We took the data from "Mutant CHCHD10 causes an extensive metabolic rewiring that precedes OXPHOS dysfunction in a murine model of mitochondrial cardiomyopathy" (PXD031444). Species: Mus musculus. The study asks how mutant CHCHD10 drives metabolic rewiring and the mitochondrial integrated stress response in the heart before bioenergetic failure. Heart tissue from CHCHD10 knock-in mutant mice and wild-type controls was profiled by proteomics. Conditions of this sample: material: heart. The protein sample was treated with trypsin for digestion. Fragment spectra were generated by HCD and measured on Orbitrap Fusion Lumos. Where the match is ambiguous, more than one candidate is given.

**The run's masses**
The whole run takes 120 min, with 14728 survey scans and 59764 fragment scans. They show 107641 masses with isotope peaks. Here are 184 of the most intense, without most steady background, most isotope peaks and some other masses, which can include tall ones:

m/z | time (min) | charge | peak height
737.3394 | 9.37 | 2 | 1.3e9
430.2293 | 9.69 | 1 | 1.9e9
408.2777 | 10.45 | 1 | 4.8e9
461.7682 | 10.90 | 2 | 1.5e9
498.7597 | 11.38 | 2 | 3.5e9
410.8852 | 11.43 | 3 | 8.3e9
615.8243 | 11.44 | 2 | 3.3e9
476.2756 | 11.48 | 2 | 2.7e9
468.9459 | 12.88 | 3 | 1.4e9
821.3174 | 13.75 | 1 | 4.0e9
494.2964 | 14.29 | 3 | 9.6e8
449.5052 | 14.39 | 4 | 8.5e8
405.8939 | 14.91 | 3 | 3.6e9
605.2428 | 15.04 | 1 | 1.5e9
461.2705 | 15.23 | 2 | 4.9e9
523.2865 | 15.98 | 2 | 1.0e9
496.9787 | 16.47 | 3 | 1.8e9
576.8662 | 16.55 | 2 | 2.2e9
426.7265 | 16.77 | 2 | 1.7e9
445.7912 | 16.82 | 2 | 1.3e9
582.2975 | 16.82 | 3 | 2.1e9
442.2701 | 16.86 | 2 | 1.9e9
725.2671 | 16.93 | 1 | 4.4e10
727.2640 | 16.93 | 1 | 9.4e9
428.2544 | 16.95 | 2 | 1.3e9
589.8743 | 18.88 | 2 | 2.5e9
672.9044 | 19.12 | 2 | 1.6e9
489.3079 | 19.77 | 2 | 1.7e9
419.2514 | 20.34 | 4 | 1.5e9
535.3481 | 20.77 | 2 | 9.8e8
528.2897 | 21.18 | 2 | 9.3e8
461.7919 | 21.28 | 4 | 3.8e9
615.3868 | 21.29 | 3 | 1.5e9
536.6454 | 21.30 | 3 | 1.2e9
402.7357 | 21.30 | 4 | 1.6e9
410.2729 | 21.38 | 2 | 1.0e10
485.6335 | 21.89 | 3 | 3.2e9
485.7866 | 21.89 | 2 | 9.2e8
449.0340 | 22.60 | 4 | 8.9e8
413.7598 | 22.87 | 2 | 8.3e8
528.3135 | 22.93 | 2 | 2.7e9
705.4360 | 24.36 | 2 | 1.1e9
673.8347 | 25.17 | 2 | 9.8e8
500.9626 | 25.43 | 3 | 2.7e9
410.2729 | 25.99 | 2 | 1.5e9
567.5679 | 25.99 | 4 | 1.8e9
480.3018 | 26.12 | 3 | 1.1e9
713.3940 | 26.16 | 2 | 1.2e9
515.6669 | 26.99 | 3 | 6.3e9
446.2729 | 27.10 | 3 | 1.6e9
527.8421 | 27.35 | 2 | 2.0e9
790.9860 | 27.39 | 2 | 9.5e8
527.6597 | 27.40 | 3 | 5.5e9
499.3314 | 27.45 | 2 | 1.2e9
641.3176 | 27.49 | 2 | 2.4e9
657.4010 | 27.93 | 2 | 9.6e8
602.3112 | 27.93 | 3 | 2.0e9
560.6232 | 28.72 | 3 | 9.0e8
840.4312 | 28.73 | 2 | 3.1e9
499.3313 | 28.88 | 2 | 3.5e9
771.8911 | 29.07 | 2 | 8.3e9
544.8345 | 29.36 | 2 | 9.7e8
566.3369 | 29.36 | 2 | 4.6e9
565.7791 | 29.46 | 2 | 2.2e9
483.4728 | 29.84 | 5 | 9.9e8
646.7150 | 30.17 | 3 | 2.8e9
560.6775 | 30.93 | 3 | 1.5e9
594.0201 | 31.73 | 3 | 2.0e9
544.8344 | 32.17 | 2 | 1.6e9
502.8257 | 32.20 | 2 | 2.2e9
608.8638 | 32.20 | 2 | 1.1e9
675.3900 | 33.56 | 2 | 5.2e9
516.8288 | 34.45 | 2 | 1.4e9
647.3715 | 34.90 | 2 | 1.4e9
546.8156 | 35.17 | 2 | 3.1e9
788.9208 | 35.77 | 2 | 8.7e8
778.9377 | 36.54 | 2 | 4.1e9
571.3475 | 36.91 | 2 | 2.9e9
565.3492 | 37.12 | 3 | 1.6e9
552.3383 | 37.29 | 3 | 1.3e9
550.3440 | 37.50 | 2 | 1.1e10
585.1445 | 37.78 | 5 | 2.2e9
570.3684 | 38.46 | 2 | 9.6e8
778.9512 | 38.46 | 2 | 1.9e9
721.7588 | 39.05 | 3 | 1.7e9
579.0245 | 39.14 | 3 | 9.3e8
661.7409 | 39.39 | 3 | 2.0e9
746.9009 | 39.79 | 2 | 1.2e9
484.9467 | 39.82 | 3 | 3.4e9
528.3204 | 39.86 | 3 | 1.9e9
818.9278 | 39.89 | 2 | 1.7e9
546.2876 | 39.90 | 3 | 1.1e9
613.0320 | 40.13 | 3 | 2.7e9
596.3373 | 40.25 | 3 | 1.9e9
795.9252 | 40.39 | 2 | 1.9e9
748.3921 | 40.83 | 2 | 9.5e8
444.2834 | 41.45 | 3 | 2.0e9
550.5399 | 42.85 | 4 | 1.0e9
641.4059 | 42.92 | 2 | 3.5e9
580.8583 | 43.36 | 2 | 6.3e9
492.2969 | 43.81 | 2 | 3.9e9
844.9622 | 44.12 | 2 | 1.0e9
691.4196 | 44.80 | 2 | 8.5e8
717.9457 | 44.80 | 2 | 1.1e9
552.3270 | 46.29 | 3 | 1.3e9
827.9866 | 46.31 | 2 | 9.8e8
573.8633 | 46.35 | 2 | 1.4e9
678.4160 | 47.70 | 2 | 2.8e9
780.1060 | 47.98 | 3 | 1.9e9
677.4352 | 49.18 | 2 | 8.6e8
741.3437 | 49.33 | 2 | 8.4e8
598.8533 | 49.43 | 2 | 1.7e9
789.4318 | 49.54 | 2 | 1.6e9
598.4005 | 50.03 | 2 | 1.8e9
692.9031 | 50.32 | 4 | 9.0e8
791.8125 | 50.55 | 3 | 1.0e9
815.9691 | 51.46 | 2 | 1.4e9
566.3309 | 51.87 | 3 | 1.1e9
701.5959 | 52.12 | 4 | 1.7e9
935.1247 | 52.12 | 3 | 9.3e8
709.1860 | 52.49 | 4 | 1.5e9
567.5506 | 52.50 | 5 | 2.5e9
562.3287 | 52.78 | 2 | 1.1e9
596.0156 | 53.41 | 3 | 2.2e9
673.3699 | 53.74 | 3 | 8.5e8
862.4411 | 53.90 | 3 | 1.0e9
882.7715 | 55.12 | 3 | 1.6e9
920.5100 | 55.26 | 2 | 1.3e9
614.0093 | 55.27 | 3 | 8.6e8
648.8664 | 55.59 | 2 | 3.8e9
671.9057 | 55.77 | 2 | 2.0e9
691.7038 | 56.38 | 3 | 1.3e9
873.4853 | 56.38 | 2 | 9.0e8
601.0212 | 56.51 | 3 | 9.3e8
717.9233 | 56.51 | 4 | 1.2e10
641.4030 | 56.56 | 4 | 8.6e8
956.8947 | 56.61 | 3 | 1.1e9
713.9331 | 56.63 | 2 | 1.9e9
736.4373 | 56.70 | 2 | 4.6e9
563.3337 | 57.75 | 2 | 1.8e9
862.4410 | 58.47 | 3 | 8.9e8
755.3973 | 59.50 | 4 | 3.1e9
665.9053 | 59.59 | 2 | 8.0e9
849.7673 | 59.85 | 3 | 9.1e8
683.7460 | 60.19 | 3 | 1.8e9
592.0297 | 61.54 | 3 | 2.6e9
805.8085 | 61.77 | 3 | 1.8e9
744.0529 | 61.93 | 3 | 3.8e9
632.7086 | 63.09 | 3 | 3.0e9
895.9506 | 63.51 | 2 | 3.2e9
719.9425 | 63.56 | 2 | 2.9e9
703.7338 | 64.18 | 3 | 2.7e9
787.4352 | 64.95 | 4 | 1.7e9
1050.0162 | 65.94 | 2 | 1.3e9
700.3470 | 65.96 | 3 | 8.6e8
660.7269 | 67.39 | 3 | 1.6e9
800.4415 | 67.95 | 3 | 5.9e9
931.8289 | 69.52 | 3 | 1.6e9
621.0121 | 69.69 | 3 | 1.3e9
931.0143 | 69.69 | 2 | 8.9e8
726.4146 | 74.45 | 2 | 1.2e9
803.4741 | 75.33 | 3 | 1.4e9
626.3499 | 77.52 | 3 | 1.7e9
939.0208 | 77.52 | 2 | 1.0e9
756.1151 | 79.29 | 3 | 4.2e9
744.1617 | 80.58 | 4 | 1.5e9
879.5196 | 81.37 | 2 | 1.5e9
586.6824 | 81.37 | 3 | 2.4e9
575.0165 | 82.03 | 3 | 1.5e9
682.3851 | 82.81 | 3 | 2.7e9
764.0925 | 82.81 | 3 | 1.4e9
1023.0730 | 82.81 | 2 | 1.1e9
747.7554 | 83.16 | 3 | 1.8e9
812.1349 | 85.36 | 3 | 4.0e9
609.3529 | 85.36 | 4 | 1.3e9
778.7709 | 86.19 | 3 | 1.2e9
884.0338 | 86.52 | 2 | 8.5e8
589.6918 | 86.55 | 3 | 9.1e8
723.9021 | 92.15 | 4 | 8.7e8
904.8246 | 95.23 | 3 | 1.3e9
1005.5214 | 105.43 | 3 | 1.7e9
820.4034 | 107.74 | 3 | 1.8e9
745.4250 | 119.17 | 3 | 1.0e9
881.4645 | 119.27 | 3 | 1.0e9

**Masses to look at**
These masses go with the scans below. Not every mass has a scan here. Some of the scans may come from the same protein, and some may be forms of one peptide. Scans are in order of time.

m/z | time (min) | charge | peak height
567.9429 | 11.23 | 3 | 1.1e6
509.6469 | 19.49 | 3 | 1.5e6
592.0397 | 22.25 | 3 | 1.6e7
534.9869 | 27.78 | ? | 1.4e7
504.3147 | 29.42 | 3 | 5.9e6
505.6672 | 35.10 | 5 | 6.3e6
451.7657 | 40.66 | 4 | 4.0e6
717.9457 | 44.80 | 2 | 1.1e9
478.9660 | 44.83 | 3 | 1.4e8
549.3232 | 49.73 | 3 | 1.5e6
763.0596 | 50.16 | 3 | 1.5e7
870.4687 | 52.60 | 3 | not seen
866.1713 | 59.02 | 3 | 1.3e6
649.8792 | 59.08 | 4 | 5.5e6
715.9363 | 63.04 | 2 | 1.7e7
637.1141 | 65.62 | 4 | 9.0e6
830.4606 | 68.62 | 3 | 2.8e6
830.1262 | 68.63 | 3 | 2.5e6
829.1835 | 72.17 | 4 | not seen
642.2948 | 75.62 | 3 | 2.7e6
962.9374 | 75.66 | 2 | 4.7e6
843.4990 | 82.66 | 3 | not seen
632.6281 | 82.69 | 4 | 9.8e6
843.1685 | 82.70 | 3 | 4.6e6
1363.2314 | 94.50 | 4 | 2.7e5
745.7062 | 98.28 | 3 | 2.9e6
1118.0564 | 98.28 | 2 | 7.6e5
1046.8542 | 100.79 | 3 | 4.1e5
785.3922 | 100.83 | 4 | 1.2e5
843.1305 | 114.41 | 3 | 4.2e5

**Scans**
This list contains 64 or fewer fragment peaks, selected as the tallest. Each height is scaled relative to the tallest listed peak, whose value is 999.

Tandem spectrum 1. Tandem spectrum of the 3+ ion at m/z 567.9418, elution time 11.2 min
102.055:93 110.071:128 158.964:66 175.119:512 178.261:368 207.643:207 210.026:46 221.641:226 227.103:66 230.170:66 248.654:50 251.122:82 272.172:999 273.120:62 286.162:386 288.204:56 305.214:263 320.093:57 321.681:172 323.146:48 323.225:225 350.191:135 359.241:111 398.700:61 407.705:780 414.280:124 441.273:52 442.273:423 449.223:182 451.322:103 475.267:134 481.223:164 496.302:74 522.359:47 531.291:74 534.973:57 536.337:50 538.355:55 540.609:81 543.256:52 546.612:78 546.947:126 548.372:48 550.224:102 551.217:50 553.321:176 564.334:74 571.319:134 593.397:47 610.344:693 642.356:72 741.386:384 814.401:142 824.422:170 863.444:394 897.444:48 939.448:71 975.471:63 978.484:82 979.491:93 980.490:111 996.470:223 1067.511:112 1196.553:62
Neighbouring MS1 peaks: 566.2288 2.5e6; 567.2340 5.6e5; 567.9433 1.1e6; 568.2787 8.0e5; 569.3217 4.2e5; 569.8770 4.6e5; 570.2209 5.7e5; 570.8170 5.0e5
Likeliest peptide: (+304.21)-HEAGDM(+15.99)MGGHAIR (0.99)
Protein: Cathepsin B (Ctsb, P10605)
Interpreted peaks:
imm(E)	102.055
imm(H)	110.071
y1	175.119
b1(2+)	221.641
y4(2+)	248.654
b2(2+)	286.162
y2	288.204
cleaved tag	305.214
int GDM(+15.99)	320.093
b3(2+)	321.681
int GGHA	323.146
b4(2+)	350.191
y3	359.241
b5-18(2+)	398.700
b5(2+)	407.705
a1	414.280
b1	442.273
b6(2+)	481.223
y4	496.302
prec-64(3+)	546.612
prec-64(3+)+i	546.947
y5	553.321
b2	571.319
y6	610.344
b3	642.356
y7	741.386
b5	814.401
y8-64	824.422
b6-64	897.444
y9-64	939.448
y10-64	996.470
y11-64	1067.511
y12-64	1196.553

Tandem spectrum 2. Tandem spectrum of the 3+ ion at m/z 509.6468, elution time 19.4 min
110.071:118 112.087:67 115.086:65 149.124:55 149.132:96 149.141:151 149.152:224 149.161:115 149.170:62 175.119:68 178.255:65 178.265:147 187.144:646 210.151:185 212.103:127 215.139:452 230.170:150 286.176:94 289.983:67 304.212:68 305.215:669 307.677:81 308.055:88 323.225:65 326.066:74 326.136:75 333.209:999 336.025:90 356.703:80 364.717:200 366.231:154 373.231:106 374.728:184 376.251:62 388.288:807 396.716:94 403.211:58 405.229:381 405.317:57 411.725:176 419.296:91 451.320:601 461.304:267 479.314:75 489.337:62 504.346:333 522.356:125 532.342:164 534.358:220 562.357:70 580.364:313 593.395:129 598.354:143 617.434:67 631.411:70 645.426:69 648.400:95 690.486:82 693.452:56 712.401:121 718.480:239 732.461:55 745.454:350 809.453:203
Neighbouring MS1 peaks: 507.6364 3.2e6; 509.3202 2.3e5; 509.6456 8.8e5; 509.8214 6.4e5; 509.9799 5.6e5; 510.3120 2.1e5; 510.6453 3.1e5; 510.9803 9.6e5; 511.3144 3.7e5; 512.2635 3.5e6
Likeliest peptide: TLAK(+304.21)PNM(+15.99)K(+304.21) (0.99)
Protein: Trifunctional enzyme subunit beta, mitochondrial (Hadhb, Q99JY0)
Interpreted peaks:
a2	187.144
b2	215.139
b3	286.176
cleaved tag	305.215
y3(2+)	356.703
y4-64(2+)	373.231
y4-17(2+)	396.716
y4(2+)	405.229
y1	451.320
y2-64	534.358
y2	598.354
int LAK(+304.21)	617.434
y3-64	648.400
a4	690.486
y3	712.401
b4	718.480
y4-64	745.454
y4	809.453

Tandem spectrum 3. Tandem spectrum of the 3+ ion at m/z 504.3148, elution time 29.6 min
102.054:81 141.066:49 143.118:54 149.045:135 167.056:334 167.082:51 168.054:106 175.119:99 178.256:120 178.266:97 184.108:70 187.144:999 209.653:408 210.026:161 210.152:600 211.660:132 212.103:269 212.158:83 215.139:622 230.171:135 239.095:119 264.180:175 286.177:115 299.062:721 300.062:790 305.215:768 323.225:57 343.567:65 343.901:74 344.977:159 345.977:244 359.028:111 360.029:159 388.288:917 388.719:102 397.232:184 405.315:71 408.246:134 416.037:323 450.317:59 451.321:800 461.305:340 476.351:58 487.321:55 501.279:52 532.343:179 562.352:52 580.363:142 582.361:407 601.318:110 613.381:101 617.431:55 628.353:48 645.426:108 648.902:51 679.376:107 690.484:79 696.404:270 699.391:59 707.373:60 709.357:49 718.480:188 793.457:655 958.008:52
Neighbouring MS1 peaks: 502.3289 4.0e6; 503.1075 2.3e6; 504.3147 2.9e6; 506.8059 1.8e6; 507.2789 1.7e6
Relative to scan 2, this peptide measures about 16.00 Da lighter. Shared peaks include scan 2's b2, b3, b4 and y1. Shifted by that mass, divided by the ion's charge: that scan's y2 to 582.361, y3 to 696.404, y4 to 793.457, y4(2+) to 397.232.
Likeliest peptide: TLAK(+304.21)PNMK(+304.21) (0.99)
Protein: Trifunctional enzyme subunit beta, mitochondrial (Hadhb, Q99JY0)
Interpreted peaks:
a2	187.144
b2	215.139
b3	286.177
cleaved tag	305.215
y4-17(2+)	388.719
y4(2+)	397.232
y1	451.321
y2	582.361
y5(2+)	613.381
int LAK(+304.21)	617.431
y6(2+)	648.902
y3-17	679.376
a4	690.484
y3	696.404
b4	718.480
y4	793.457

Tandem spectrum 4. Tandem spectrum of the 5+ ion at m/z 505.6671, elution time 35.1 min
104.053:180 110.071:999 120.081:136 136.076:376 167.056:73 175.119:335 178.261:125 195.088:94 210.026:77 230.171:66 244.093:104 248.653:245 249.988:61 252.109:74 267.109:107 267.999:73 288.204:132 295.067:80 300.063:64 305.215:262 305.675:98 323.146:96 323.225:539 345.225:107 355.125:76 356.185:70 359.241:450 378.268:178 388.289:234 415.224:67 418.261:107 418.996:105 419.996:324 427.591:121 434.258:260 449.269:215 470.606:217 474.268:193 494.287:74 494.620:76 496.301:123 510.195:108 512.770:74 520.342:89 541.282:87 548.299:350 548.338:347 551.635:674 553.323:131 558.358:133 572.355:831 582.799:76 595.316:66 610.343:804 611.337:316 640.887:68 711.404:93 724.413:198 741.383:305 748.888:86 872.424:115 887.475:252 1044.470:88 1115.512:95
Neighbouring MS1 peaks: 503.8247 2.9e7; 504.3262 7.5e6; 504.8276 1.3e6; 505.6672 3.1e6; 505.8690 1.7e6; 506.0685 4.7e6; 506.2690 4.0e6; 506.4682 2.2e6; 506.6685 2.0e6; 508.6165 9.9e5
Relative to scan 1, this peptide measures about 822.50 Da heavier. Shared peaks include scan 1's y1, y2, y3, y4, y4(2+), y5, y6 and y7.
Likeliest peptide: (+304.21)-SGVYK(+304.21)HEAGDMMGGHAIR (0.99)
Protein: Cathepsin B (Ctsb, P10605)
Interpreted peaks:
imm(M)	104.053
imm(H)	110.071
imm(Y)	136.076
y1	175.119
int GH	195.088
int AGD	244.093
y4(2+)	248.653
int GGH	252.109
int HE	267.109
y2	288.204
cleaved tag	305.215
y6(2+)	305.675
int GGHA	323.146
y3	359.241
b6(3+)	427.591
b2	449.269
b7(3+)	470.606
b8(3+)	494.287
b8(3+)+i	494.620
y4	496.301
a3	520.342
b3	548.338
b10(3+)	551.635
y5	553.323
b5(2+)	572.355
b11(3+)	595.316
y6	610.343
b6(2+)	640.887
b4	711.404
y7	741.383
y8	872.424
y10	1044.470
y11	1115.512

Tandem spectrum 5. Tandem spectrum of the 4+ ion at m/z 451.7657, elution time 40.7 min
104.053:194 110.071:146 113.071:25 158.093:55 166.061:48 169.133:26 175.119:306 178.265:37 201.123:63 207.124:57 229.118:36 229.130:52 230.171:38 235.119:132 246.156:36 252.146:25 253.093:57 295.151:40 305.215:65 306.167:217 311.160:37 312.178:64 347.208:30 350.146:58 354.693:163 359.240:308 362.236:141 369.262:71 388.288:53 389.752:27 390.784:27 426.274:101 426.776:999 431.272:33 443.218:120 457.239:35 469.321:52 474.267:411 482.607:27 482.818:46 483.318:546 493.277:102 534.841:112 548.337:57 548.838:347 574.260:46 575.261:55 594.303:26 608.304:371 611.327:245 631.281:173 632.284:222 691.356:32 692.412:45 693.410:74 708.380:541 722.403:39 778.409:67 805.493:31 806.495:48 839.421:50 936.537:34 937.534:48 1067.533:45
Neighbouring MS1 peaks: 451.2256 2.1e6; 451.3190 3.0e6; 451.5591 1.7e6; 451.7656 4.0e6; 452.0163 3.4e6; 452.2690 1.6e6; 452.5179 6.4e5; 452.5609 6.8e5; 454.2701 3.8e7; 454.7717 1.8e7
Likeliest peptide: (+304.21)-K(+304.21)DLMPHDLAR (0.99)
Protein: Trifunctional enzyme subunit beta, mitochondrial (Hadhb, Q99JY0)
Interpreted peaks:
imm(M)	104.053
imm(H)	110.071
y1-17	158.093
y1	175.119
int DL-28	201.123
int PH-28	207.124
int DL	229.118
y2-17	229.130
int PH	235.119
y2	246.156
int HD	253.093
cleaved tag	305.215
y5(2+)	306.167
int PHD	350.146
y6(2+)	354.693
y3	359.240
b1(2+)	369.262
b2(2+)	426.776
y4-17	457.239
y4	474.267
b7(3+)	482.607
b3(2+)	483.318
b4(2+)	548.838
y5-17	594.303
y5	611.327
y6-17	691.356
y6	708.380
y7	839.421
y9	1067.533

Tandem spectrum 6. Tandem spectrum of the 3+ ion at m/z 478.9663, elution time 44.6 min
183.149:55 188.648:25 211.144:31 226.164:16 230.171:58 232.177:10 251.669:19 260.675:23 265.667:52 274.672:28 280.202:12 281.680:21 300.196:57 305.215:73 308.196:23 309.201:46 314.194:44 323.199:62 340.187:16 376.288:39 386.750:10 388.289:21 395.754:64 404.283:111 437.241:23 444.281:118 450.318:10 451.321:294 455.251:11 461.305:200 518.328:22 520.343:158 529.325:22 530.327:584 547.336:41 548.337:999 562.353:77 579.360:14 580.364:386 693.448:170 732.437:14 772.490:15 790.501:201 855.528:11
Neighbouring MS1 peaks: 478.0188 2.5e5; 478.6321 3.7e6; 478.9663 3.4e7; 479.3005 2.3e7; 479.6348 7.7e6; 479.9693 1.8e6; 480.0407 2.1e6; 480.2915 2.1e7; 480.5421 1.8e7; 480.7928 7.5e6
Likeliest peptide: (+304.21)-VGSPPLEK(+304.21) (0.99)
Protein: Trifunctional enzyme subunit beta, mitochondrial (Hadhb, Q99JY0)
Interpreted peaks:
int PL-28	183.149
int PL	211.144
y1(2+)	226.164
y2-18(2+)	281.680
cleaved tag	305.215
int PPL	308.196
int PLE	340.187
a1	376.288
y4-18(2+)	386.750
y4(2+)	395.754
b1	404.283
int PPLE	437.241
y5(2+)	444.281
y1	451.321
b2	461.305
a3	520.343
b3-18	530.327
b3	548.337
y2-18	562.353
y2	580.364
y3	693.448
y4-18	772.490
y4	790.501
b6	855.528

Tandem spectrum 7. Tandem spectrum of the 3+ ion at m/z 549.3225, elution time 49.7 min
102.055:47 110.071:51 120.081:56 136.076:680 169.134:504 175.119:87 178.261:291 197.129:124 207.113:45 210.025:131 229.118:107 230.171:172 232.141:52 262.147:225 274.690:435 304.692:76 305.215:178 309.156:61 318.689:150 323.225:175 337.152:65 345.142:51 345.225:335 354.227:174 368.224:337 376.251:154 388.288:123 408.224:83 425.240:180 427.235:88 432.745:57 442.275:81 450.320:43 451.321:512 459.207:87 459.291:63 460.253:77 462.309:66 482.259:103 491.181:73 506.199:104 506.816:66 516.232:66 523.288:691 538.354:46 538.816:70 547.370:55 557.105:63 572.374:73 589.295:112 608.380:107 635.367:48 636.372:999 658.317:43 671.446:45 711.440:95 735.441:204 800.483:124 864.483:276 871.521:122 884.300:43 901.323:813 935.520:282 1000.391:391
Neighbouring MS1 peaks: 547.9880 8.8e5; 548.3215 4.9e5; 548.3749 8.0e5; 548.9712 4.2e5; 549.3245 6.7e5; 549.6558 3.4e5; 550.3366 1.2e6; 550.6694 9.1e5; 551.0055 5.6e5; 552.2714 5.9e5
Likeliest peptide: (+304.21)-AM(+15.99)IVEAYPK(+304.21) (0.99)
Protein: Trifunctional enzyme subunit beta, mitochondrial (Hadhb, Q99JY0)
Interpreted peaks:
imm(E)	102.055
imm(Y)	136.076
y2(2+)	274.690
cleaved tag	305.215
b1	376.251
y1	451.321
b2-64	459.291
b2	523.288
b3-64	572.374
a3	608.380
b3	636.372
b4-64	671.446
y3	711.440
b4	735.441
b5-64	800.483
b5	864.483
b6-64	871.521
b6	935.520

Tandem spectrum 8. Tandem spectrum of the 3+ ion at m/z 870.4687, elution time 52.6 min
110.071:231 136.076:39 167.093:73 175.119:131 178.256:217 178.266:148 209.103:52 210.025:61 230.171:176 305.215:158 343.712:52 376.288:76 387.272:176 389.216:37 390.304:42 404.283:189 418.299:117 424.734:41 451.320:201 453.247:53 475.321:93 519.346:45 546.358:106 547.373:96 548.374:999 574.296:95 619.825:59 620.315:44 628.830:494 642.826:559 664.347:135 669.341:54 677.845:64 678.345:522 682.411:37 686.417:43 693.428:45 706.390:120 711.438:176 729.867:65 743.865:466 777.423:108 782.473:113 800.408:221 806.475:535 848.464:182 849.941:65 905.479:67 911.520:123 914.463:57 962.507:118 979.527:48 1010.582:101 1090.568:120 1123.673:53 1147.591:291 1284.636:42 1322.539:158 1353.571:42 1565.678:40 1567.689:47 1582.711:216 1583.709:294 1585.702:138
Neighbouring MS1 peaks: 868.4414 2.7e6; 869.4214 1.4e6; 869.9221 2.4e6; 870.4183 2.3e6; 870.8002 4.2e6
Likeliest peptide: (+304.21)-VAAC(+57.02)AAGGQGHAMIVEAYPK(+304.21) (0.99)
Protein: Trifunctional enzyme subunit beta, mitochondrial (Hadhb, Q99JY0)
Interpreted peaks:
imm(H)	110.071
imm(Y)	136.076
int HA	209.103
cleaved tag	305.215
a1	376.288
b1	404.283
y1	451.320
b2	475.321
b3	546.358
y2	548.374
b11(2+)	642.826
b12-18(2+)	669.341
b12(2+)	678.345
y3-18	693.428
b4	706.390
y3	711.438
b13(2+)	743.865
b5	777.423
y4	782.473
b14(2+)	800.408
b6	848.464
b15(2+)	849.941
b7	905.479
y5	911.520
b16(2+)	914.463
b8	962.507
y6	1010.582
b9	1090.568
y7	1123.673
b10	1147.591
b11	1284.636

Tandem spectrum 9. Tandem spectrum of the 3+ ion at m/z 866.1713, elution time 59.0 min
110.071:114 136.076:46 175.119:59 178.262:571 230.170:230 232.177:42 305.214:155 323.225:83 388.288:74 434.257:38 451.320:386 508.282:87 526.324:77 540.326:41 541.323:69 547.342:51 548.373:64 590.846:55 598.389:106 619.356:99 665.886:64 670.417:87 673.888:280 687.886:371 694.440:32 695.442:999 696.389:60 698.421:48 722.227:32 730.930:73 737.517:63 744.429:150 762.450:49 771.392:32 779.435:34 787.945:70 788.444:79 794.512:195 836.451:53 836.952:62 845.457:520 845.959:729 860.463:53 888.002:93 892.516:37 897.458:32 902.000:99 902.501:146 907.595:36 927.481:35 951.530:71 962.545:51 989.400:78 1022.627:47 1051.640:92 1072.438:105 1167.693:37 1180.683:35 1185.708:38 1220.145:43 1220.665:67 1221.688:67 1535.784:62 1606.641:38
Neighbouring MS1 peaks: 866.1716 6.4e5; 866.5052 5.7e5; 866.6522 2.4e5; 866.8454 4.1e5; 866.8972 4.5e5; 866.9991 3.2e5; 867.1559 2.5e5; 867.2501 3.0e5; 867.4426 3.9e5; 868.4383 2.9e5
Likeliest peptide: (+304.21)-K(+304.21)AQDEGHLSDIVPFK(+304.21) (0.99)
Protein: Trifunctional enzyme subunit beta, mitochondrial (Hadhb, Q99JY0)
Interpreted peaks:
imm(H)	110.071
cleaved tag	305.214
y1	451.320
b4(2+)	526.324
b5(2+)	590.846
y2	598.389
b6(2+)	619.356
b7(2+)	687.886
y3	695.442
b1	737.517
b8(2+)	744.429
b9-17(2+)	779.435
b9(2+)	787.945
b9(2+)+i	788.444
y4	794.512
b10-18(2+)	836.451
b10-17(2+)	836.952
b10(2+)	845.457
b10(2+)+i	845.959
b11(2+)	902.000
b11(2+)+i	902.501
y5	907.595
b12(2+)	951.530
y6	1022.627
b4	1051.640
b5	1180.683

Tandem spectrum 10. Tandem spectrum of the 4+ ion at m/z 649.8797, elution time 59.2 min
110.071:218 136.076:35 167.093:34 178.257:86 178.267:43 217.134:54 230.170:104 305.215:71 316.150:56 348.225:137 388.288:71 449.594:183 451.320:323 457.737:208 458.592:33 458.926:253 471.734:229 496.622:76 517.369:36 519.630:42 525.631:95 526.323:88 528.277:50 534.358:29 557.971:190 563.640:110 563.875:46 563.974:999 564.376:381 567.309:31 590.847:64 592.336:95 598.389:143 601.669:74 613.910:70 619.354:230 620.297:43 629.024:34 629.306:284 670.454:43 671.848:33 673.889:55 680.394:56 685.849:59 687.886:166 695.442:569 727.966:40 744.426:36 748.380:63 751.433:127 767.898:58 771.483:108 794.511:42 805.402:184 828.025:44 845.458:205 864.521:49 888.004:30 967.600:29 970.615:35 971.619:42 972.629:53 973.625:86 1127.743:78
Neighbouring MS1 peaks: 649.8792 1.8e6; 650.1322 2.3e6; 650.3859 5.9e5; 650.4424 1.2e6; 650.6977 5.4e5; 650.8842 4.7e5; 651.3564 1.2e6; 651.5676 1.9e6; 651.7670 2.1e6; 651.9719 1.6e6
Same neutral mass as scan 9, at another charge and at about the same time. Shared peaks include scan 9's b6(2+), b7(2+), b8(2+), b10(2+), y1, y2, y3 and y4.
Likeliest peptide: (+304.21)-K(+304.21)AQDEGHLSDIVPFK(+304.21) (0.99)
Protein: Trifunctional enzyme subunit beta, mitochondrial (Hadhb, Q99JY0)
Interpreted peaks:
imm(H)	110.071
cleaved tag	305.215
int LSD	316.150
y3(2+)	348.225
y1	451.320
b7(3+)	458.926
b8(3+)	496.622
b9(3+)	525.631
b4(2+)	526.323
b10(3+)	563.974
b5(2+)	590.847
y2	598.389
b11(3+)	601.669
b6(2+)	619.354
b7(2+)	687.886
y3	695.442
b8(2+)	744.426
y4	794.511
b10(2+)	845.458

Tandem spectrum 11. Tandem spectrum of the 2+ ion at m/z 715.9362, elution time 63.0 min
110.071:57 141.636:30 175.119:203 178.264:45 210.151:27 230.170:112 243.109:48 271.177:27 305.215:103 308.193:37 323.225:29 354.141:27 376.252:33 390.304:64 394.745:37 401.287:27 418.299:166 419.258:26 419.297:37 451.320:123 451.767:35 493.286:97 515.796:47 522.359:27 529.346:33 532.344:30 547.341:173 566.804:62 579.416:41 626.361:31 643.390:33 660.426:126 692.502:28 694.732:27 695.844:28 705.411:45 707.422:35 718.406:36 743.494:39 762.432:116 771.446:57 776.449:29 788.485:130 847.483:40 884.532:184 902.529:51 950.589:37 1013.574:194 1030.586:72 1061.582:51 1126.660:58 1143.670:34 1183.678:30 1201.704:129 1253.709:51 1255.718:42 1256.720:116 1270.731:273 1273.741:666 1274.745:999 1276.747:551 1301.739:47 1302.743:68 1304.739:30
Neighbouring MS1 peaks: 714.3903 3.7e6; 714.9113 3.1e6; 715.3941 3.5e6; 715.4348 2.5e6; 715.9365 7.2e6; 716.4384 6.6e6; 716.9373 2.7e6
Likeliest peptide: (+304.21)-IEIQNQLLR (0.99)
Protein: Dysferlin (Dysf, Q9ESD7)
Interpreted peaks:
y1	175.119
y2-17	271.177
cleaved tag	305.215
a1	390.304
y3	401.287
b1	418.299
y4	529.346
b2	547.341
y5-17	626.361
y5	643.390
b3	660.426
prec-17(2+)	707.422
y6	771.446
b4	788.485
y7	884.532
b5	902.529
y8	1013.574
b6	1030.586
b7	1143.670

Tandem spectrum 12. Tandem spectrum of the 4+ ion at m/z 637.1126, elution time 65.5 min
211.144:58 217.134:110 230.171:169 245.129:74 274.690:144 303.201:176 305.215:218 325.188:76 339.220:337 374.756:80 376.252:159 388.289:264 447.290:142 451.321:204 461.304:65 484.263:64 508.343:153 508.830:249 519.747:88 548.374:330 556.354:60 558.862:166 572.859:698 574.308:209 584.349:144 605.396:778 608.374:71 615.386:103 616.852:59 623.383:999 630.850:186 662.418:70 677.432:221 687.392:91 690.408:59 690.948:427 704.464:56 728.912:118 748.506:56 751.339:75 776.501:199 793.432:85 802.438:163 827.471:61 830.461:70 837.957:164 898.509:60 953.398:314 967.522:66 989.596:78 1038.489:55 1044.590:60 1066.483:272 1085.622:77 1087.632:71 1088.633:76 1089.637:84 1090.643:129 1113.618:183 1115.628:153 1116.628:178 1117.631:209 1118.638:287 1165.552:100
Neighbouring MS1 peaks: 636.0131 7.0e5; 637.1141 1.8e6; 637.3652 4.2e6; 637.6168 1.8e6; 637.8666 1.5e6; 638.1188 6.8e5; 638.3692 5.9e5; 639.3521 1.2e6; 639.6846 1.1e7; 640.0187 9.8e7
Likeliest peptide: AQDEGHLSDIVPFK(+304.21)VPGK(+304.21) (0.90)
Protein: Trifunctional enzyme subunit beta, mitochondrial (Hadhb, Q99JY0)
Interpreted peaks:
y3(2+)	303.201
cleaved tag	305.215
y1	451.321
y2	508.343
y3	605.396
int PFK(+304.21)	677.432
y7(2+)	690.948
y4	704.464
b7	751.339
int VPFK(+304.21)	776.501
b9	953.398
a10	1038.489
b10	1066.483
b11	1165.552

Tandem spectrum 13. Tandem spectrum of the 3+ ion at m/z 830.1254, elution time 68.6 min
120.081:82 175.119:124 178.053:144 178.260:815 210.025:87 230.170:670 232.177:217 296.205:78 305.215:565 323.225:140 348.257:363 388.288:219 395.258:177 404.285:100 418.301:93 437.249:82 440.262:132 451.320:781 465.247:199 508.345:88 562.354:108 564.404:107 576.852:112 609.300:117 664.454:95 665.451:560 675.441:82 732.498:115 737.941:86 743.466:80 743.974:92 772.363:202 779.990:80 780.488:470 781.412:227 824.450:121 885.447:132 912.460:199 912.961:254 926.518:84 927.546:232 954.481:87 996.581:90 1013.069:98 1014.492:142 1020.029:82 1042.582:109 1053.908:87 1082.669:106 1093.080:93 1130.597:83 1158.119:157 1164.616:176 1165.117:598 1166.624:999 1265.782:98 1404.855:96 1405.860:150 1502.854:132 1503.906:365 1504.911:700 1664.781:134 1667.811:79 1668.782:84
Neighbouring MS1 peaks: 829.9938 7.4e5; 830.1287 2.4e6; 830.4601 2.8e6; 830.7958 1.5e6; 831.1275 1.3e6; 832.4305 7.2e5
Likeliest peptide: (+304.21)-C(+57.02)GSYLEK(+304.21)DFDTLK(+304.21) (0.99)
Protein: Dysferlin (Dysf, Q9ESD7)
Interpreted peaks:
imm(F)	120.081
cleaved tag	305.215
a1	437.249
y1	451.320
b1	465.247
y2	564.404
b3	609.300
y3	665.451
int LEK(+304.21)	675.441
y7(2+)	737.941
b4	772.363
b8(2+)	781.412
prec-17(3+)	824.450
b5	885.447
b10(2+)	912.460
b10(2+)+i	912.961
y5	927.546
b11-17(2+)	954.481
b6	1014.492
y6	1042.582

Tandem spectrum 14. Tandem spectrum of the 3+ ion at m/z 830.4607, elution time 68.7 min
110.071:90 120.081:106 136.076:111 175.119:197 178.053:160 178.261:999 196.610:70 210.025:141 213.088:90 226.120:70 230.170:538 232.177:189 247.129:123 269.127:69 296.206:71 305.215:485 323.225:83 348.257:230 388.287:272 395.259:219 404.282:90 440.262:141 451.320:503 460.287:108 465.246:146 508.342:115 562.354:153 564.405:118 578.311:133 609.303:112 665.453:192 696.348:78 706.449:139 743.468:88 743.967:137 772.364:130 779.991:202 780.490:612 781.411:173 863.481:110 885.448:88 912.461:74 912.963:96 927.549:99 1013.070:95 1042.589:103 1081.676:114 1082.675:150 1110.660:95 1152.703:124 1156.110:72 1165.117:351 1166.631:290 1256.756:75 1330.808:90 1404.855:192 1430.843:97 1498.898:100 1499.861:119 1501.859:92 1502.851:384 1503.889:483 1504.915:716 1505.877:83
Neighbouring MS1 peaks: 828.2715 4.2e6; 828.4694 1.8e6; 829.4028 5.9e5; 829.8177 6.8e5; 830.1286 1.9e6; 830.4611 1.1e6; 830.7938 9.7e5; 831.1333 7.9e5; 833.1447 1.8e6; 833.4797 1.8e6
Likeliest peptide: (+304.21)-C(+57.02)GSYLEK(+304.21)DFDTLK(+304.21) at M+1 (0.99)
Protein: Dysferlin (Dysf, Q9ESD7)
Interpreted peaks:
imm(F)	120.081
imm(Y)	136.076
cleaved tag	305.215
y1	451.320
b1	465.246
y2	564.405
b3	609.303
y3	665.453
b4	772.364
b8(2+)	781.411
b5	885.448
b10(2+)	912.461
b10(2+)+i	912.963
y5	927.549

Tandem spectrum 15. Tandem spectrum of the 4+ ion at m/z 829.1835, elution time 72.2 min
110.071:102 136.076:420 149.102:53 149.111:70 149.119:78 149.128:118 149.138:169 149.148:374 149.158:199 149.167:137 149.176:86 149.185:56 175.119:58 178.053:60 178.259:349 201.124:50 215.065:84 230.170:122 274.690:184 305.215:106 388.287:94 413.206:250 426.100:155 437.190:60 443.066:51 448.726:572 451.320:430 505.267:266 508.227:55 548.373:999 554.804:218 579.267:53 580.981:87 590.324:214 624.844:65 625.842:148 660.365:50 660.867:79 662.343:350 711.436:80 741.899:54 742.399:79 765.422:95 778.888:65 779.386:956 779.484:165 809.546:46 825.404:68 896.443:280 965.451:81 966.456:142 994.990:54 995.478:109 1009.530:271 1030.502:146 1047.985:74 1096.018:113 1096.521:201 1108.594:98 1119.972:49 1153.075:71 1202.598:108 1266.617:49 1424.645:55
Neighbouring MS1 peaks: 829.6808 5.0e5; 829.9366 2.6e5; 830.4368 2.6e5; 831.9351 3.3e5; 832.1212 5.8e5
Against scan 8, the neutral mass is about 704.32 Da heavier. Recurring here: that scan's y1, y2 and y3. Shifted by that mass, divided by the ion's charge: that scan's b1 to 1108.594 (b8 here), b11(2+) to 994.990 (b18(2+) here), b12(2+) to 1030.502 (b19(2+) here), b13(2+) to 1096.018 (b20(2+) here), b16(2+) to 1266.617 (b23(2+) here).
Likeliest peptide: (+304.21)-DGGQYALVAAC(+57.02)AAGGQGHAMIVEAYPK(+304.21) (0.90)
Protein: Trifunctional enzyme subunit beta, mitochondrial (Hadhb, Q99JY0)
Interpreted peaks:
imm(H)	110.071
imm(Y)	136.076
y2(2+)	274.690
cleaved tag	305.215
y1	451.320
y2	548.373
b4	662.343
y3	711.436
b5	825.404
b6	896.443
b18(2+)	994.990
b7	1009.530
b19(2+)	1030.502
b20(2+)	1096.018
b20(2+)+i	1096.521
b8	1108.594
b23(2+)	1266.617

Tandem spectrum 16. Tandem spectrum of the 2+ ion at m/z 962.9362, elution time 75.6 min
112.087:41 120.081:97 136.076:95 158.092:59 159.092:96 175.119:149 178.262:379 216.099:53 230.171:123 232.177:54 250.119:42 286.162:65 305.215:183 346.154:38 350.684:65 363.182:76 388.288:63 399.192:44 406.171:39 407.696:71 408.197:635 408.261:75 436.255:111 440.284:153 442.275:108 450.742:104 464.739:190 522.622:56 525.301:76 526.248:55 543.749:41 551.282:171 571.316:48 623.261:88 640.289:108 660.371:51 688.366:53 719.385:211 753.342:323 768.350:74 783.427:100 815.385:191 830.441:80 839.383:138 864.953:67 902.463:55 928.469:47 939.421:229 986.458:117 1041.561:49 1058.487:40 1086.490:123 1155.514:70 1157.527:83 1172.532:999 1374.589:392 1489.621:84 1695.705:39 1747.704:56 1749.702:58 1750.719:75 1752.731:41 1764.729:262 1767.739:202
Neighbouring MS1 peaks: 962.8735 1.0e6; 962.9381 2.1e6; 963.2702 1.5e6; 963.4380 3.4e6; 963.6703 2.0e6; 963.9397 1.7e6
Likeliest peptide: (+304.21)-MDSDWFAQNYMGR (0.99)
Protein: Trifunctional enzyme subunit beta, mitochondrial (Hadhb, Q99JY0)
Interpreted peaks:
imm(R-17)	112.087
imm(F)	120.081
imm(Y)	136.076
y1-17	158.092
imm(W)	159.092
y1	175.119
cleaved tag	305.215
y3-17	346.154
y3	363.182
int QNY	406.171
a1	408.261
b1	436.255
y4	526.248
b2	551.282
y5-17	623.261
y5	640.289
b4	753.342
y6	768.350
y7	839.383
b5	939.421
y8	986.458
b6	1086.490
y9-17	1155.514
b7	1157.527
y9	1172.532
y11	1374.589
y12	1489.621

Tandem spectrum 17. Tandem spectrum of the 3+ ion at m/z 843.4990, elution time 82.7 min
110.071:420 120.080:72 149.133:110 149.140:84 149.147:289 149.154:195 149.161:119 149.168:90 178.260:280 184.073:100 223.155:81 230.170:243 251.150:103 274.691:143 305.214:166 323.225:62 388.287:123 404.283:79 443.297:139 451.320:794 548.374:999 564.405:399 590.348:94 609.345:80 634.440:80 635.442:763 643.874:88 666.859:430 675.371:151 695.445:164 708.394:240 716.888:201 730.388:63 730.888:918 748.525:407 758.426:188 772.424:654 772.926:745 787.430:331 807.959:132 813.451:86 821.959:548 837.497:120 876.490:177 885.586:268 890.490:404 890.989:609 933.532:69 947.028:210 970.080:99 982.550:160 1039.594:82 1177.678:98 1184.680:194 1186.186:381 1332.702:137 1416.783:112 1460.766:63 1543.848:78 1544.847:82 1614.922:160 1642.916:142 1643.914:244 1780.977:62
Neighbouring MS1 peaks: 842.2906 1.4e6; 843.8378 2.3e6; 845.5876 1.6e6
Likeliest peptide: (+304.21)-VADRLEANLEQVHLALK(+304.21) at M+1 (0.99)
Protein: Dysferlin (Dysf, Q9ESD7)
Interpreted peaks:
imm(H)	110.071
cleaved tag	305.214
b1	404.283
y5(2+)	443.297
y1	451.320
y2	564.405
b3	590.348
y3	635.442
b9(2+)	643.874
b10(2+)	708.394
y4	748.525
b11(2+)	772.424
b11(2+)+i	772.926
b12-17(2+)	813.451
b12(2+)	821.959
prec-17(3+)	837.497
y5	885.586
b13(2+)	890.490
b13(2+)+i	890.989
b14(2+)	947.028
b15(2+)	982.550
b11	1543.848
b11+i	1544.847
a12	1614.922
b12	1642.916
b12+i	1643.914

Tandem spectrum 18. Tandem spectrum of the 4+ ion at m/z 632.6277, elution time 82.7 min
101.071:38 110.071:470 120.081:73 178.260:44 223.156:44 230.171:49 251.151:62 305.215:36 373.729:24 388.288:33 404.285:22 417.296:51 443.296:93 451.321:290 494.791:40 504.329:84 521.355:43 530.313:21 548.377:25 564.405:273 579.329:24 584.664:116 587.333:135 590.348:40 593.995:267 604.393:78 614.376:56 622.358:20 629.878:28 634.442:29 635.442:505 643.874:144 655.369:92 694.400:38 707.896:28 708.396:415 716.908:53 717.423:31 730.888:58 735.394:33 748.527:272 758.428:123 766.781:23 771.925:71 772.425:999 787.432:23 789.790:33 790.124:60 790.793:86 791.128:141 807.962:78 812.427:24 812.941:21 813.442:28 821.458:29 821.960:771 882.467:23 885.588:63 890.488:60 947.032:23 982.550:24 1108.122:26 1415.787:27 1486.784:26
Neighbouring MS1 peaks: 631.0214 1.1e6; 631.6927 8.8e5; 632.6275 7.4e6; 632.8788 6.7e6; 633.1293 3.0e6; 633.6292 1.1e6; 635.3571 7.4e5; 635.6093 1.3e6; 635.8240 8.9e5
Likeliest peptide: (+304.21)-VADRLEANLEQVHLALK(+304.21) (0.99)
Protein: Dysferlin (Dysf, Q9ESD7)
Interpreted peaks:
imm(Q)	101.071
imm(H)	110.071
int HL-28	223.156
int HL	251.151
cleaved tag	305.215
b4(2+)	373.729
b1	404.285
y5(2+)	443.296
y1	451.321
b6(2+)	494.791
b7(2+)	530.313
y2	564.405
b8(2+)	587.333
b3	590.348
b13(3+)	593.995
y3	635.442
b9(2+)	643.874
b15(3+)	655.369
b10(2+)	708.396
y4	748.527
b11(2+)	772.425
b12-17(2+)	813.442
b12(2+)	821.960
y5	885.588
b13(2+)	890.488
b14(2+)	947.032
b15(2+)	982.550
b10	1415.787

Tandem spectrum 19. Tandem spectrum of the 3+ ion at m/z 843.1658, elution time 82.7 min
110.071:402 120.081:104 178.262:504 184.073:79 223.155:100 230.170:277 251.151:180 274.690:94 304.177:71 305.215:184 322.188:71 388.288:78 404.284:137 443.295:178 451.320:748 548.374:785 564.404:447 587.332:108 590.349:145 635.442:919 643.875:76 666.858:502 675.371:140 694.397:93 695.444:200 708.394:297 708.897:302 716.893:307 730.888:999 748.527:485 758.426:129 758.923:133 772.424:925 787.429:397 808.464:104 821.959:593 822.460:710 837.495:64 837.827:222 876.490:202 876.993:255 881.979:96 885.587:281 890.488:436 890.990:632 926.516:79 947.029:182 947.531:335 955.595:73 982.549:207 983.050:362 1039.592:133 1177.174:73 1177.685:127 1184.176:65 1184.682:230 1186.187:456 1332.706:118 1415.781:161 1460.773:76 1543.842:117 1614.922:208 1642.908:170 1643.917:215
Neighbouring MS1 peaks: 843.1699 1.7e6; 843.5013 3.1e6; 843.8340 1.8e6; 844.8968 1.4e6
The same neutral mass as scan 18, at another charge and at about the same time. Shared peaks include that scan's b14(2+), b15(2+), y1, y2, y3, y4, y5 and y5(2+).
Likeliest peptide: (+304.21)-VADRLEANLEQVHLALK(+304.21) (0.99)
Protein: Dysferlin (Dysf, Q9ESD7)
Interpreted peaks:
imm(H)	110.071
int HL-28	223.155
int HL	251.151
cleaved tag	305.215
int HLA	322.188
b1	404.284
y5(2+)	443.295
y1	451.320
y2	564.404
b8(2+)	587.332
b3	590.349
y3	635.442
b9(2+)	643.875
b10(2+)	708.394
b10(2+)+i	708.897
y4	748.527
b11(2+)	772.424
b12(2+)	821.959
b12(2+)+i	822.460
prec-17(3+)	837.495
b13-17(2+)	881.979
y5	885.587
b13(2+)	890.488
b13(2+)+i	890.990
b14(2+)	947.029
b14(2+)+i	947.531
b15(2+)	982.549
b15(2+)+i	983.050
b10	1415.781
b11	1543.842
a12	1614.922
b12	1642.908
b12+i	1643.917

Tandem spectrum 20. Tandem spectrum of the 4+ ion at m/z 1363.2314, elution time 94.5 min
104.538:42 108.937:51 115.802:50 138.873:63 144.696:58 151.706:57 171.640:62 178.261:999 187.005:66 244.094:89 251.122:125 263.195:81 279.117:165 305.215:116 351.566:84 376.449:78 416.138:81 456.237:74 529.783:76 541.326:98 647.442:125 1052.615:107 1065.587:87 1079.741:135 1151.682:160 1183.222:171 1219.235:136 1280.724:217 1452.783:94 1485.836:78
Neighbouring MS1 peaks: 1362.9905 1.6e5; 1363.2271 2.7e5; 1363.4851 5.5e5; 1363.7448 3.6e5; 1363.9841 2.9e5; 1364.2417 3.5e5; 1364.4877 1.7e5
Likeliest peptide: no confident match

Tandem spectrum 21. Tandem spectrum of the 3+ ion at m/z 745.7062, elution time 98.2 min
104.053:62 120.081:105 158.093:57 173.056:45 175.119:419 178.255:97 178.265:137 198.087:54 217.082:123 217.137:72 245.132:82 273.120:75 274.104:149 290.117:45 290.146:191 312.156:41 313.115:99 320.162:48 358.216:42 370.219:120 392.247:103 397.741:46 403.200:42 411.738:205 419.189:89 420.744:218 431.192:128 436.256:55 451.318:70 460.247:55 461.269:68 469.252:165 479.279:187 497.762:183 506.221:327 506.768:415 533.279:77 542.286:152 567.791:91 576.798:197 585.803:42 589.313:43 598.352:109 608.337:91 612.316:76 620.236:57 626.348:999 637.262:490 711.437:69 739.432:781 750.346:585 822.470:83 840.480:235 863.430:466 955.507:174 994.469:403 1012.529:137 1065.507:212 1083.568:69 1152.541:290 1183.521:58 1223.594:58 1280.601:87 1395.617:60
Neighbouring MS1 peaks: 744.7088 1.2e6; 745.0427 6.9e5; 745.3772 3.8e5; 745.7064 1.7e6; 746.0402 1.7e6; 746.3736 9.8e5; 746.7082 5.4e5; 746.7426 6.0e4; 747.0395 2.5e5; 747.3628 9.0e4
Likeliest peptide: (+304.21)-SSFLTDGASAMLIMSEDR (0.99)
Protein: Trifunctional enzyme subunit beta, mitochondrial (Hadhb, Q99JY0)
Interpreted peaks:
imm(M)	104.053
imm(F)	120.081
y1-17	158.093
int DG	173.056
y1	175.119
int TD	217.082
int ML-28	217.137
int ML	245.132
y2-17	273.120
int TDG	274.104
int SAM	290.117
y2	290.146
int MLI	358.216
b1	392.247
int SAML	403.200
y3	419.189
b2-18	461.269
b2	479.279
y4	506.221
a3	598.352
b3-18	608.337
y5-17	620.236
b3	626.348
y5	637.262
a4	711.437
b4	739.432
y6	750.346
b5-18	822.470
b5	840.480
y7	863.430
b6	955.507
y8	994.469
b7	1012.529
y9	1065.507
b8	1083.568
y10	1152.541
y12	1280.601
y13	1395.617

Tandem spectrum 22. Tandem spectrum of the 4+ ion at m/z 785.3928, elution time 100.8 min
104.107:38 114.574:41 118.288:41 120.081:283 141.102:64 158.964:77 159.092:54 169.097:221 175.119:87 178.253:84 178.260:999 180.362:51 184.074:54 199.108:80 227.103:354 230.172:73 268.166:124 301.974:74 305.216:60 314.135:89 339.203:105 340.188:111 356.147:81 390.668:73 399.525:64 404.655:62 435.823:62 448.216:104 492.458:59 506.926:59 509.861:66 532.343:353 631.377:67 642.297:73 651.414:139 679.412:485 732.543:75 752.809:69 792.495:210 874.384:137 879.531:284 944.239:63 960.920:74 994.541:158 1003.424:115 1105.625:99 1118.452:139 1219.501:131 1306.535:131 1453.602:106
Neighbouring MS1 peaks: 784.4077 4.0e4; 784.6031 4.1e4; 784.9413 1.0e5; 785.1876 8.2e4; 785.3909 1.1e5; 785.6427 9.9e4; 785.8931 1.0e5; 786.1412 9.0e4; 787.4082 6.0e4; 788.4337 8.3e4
Likeliest peptide: (+304.21)-LNFLSPELPAVAEFSTN(+0.98)ETMGHSADR (0.98)
Protein: Trifunctional enzyme subunit beta, mitochondrial (Hadhb, Q99JY0)
Interpreted peaks:
imm(F)	120.081
int PA-28	141.102
int PA	169.097
y1	175.119
int PE-28	199.108
int PE	227.103
int PAV	268.166
cleaved tag	305.216
int SPE	314.135
int PAVA	339.203
int PEL	340.188
y4	448.216
b2	532.343
y6	642.297
a3	651.414
b3	679.412
b4	792.495
y8	874.384
b5	879.531
y18(2+)	960.920
y9	1003.424
b7	1105.625
y10	1118.452
y11	1219.501
y12	1306.535
y13	1453.602

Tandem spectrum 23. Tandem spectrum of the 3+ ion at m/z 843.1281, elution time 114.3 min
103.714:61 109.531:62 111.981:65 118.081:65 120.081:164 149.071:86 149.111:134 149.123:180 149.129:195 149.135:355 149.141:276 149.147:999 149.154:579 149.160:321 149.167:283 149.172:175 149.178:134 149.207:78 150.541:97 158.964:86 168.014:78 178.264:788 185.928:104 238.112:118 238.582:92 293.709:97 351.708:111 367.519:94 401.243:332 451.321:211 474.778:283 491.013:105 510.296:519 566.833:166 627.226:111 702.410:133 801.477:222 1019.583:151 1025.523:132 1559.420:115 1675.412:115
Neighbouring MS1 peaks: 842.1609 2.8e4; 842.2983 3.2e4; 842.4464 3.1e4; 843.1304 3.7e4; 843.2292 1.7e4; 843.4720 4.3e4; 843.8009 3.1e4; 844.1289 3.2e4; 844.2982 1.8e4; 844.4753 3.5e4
Likeliest peptide: (+304.21)-TGPAAVFALEGALGGMVDDK(+304.21) (0.90)
Protein: Dysferlin (Dysf, Q9ESD7)
Interpreted peaks:
imm(F)	120.081
y1	451.321
b5	702.410
b6	801.477
b8	1019.583
y7	1025.523

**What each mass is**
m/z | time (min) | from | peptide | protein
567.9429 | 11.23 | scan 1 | (+304.21)-HEAGDM(+15.99)MGGHAIR | Ctsb
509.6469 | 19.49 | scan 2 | TLAK(+304.21)PNM(+15.99)K(+304.21) | Hadhb
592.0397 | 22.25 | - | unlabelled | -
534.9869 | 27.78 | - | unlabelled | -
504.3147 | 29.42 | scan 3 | TLAK(+304.21)PNMK(+304.21) | Hadhb
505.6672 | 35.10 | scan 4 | (+304.21)-SGVYK(+304.21)HEAGDMMGGHAIR | Ctsb
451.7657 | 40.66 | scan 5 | (+304.21)-K(+304.21)DLMPHDLAR | Hadhb
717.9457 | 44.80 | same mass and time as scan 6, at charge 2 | (+304.21)-VGSPPLEK(+304.21) | Hadhb
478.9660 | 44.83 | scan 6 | (+304.21)-VGSPPLEK(+304.21) | Hadhb
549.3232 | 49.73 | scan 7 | (+304.21)-AM(+15.99)IVEAYPK(+304.21) | Hadhb
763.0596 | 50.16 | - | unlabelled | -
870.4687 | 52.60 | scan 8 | (+304.21)-VAAC(+57.02)AAGGQGHAMIVEAYPK(+304.21) | Hadhb
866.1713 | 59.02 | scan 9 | (+304.21)-K(+304.21)AQDEGHLSDIVPFK(+304.21) | Hadhb
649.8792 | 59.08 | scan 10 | (+304.21)-K(+304.21)AQDEGHLSDIVPFK(+304.21) | Hadhb
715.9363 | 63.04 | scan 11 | (+304.21)-IEIQNQLLR | Dysf
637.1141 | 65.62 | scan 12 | AQDEGHLSDIVPFK(+304.21)VPGK(+304.21) | Hadhb
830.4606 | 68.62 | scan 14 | (+304.21)-C(+57.02)GSYLEK(+304.21)DFDTLK(+304.21) at M+1 | Dysf
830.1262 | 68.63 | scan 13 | (+304.21)-C(+57.02)GSYLEK(+304.21)DFDTLK(+304.21) | Dysf
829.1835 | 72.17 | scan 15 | (+304.21)-DGGQYALVAAC(+57.02)AAGGQGHAMIVEAYPK(+304.21) | Hadhb
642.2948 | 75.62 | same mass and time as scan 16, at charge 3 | (+304.21)-MDSDWFAQNYMGR | Hadhb
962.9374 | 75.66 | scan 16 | (+304.21)-MDSDWFAQNYMGR | Hadhb
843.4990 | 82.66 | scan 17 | (+304.21)-VADRLEANLEQVHLALK(+304.21) at M+1 | Dysf
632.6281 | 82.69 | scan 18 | (+304.21)-VADRLEANLEQVHLALK(+304.21) | Dysf
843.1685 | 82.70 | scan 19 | (+304.21)-VADRLEANLEQVHLALK(+304.21) | Dysf
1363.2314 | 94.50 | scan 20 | unlabelled | -
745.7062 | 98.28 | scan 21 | (+304.21)-SSFLTDGASAMLIMSEDR | Hadhb
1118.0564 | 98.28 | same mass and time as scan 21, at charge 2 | (+304.21)-SSFLTDGASAMLIMSEDR | Hadhb
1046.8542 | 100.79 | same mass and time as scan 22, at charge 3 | (+304.21)-LNFLSPELPAVAEFSTN(+0.98)ETMGHSADR | Hadhb
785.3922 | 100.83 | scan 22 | (+304.21)-LNFLSPELPAVAEFSTN(+0.98)ETMGHSADR | Hadhb
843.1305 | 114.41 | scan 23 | (+304.21)-TGPAAVFALEGALGGMVDDK(+304.21) | Dysf

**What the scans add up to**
- Scans 1 and 4: 2 peptides of Cathepsin B (Ctsb, P10605). These scans cover residues 264-281 of its 339 residues.
- Scans 2, 3, 5, 6, 7, 8, 9, 10, 12, 15, 16, 21 and 22: 11 peptides of Trifunctional enzyme subunit beta, mitochondrial (Hadhb, Q99JY0). These scans cover residues 46-53, 73-82, 205-230, 255-273, 309-326, 394-406, 410-417 and 449-475 of its 475 residues.
- Scans 11, 13, 14, 17, 18, 19 and 23: 4 peptides of Dysferlin (Dysf, Q9ESD7). These scans cover residues 682-707, 1114-1133 and 1501-1513 of its 2090 residues.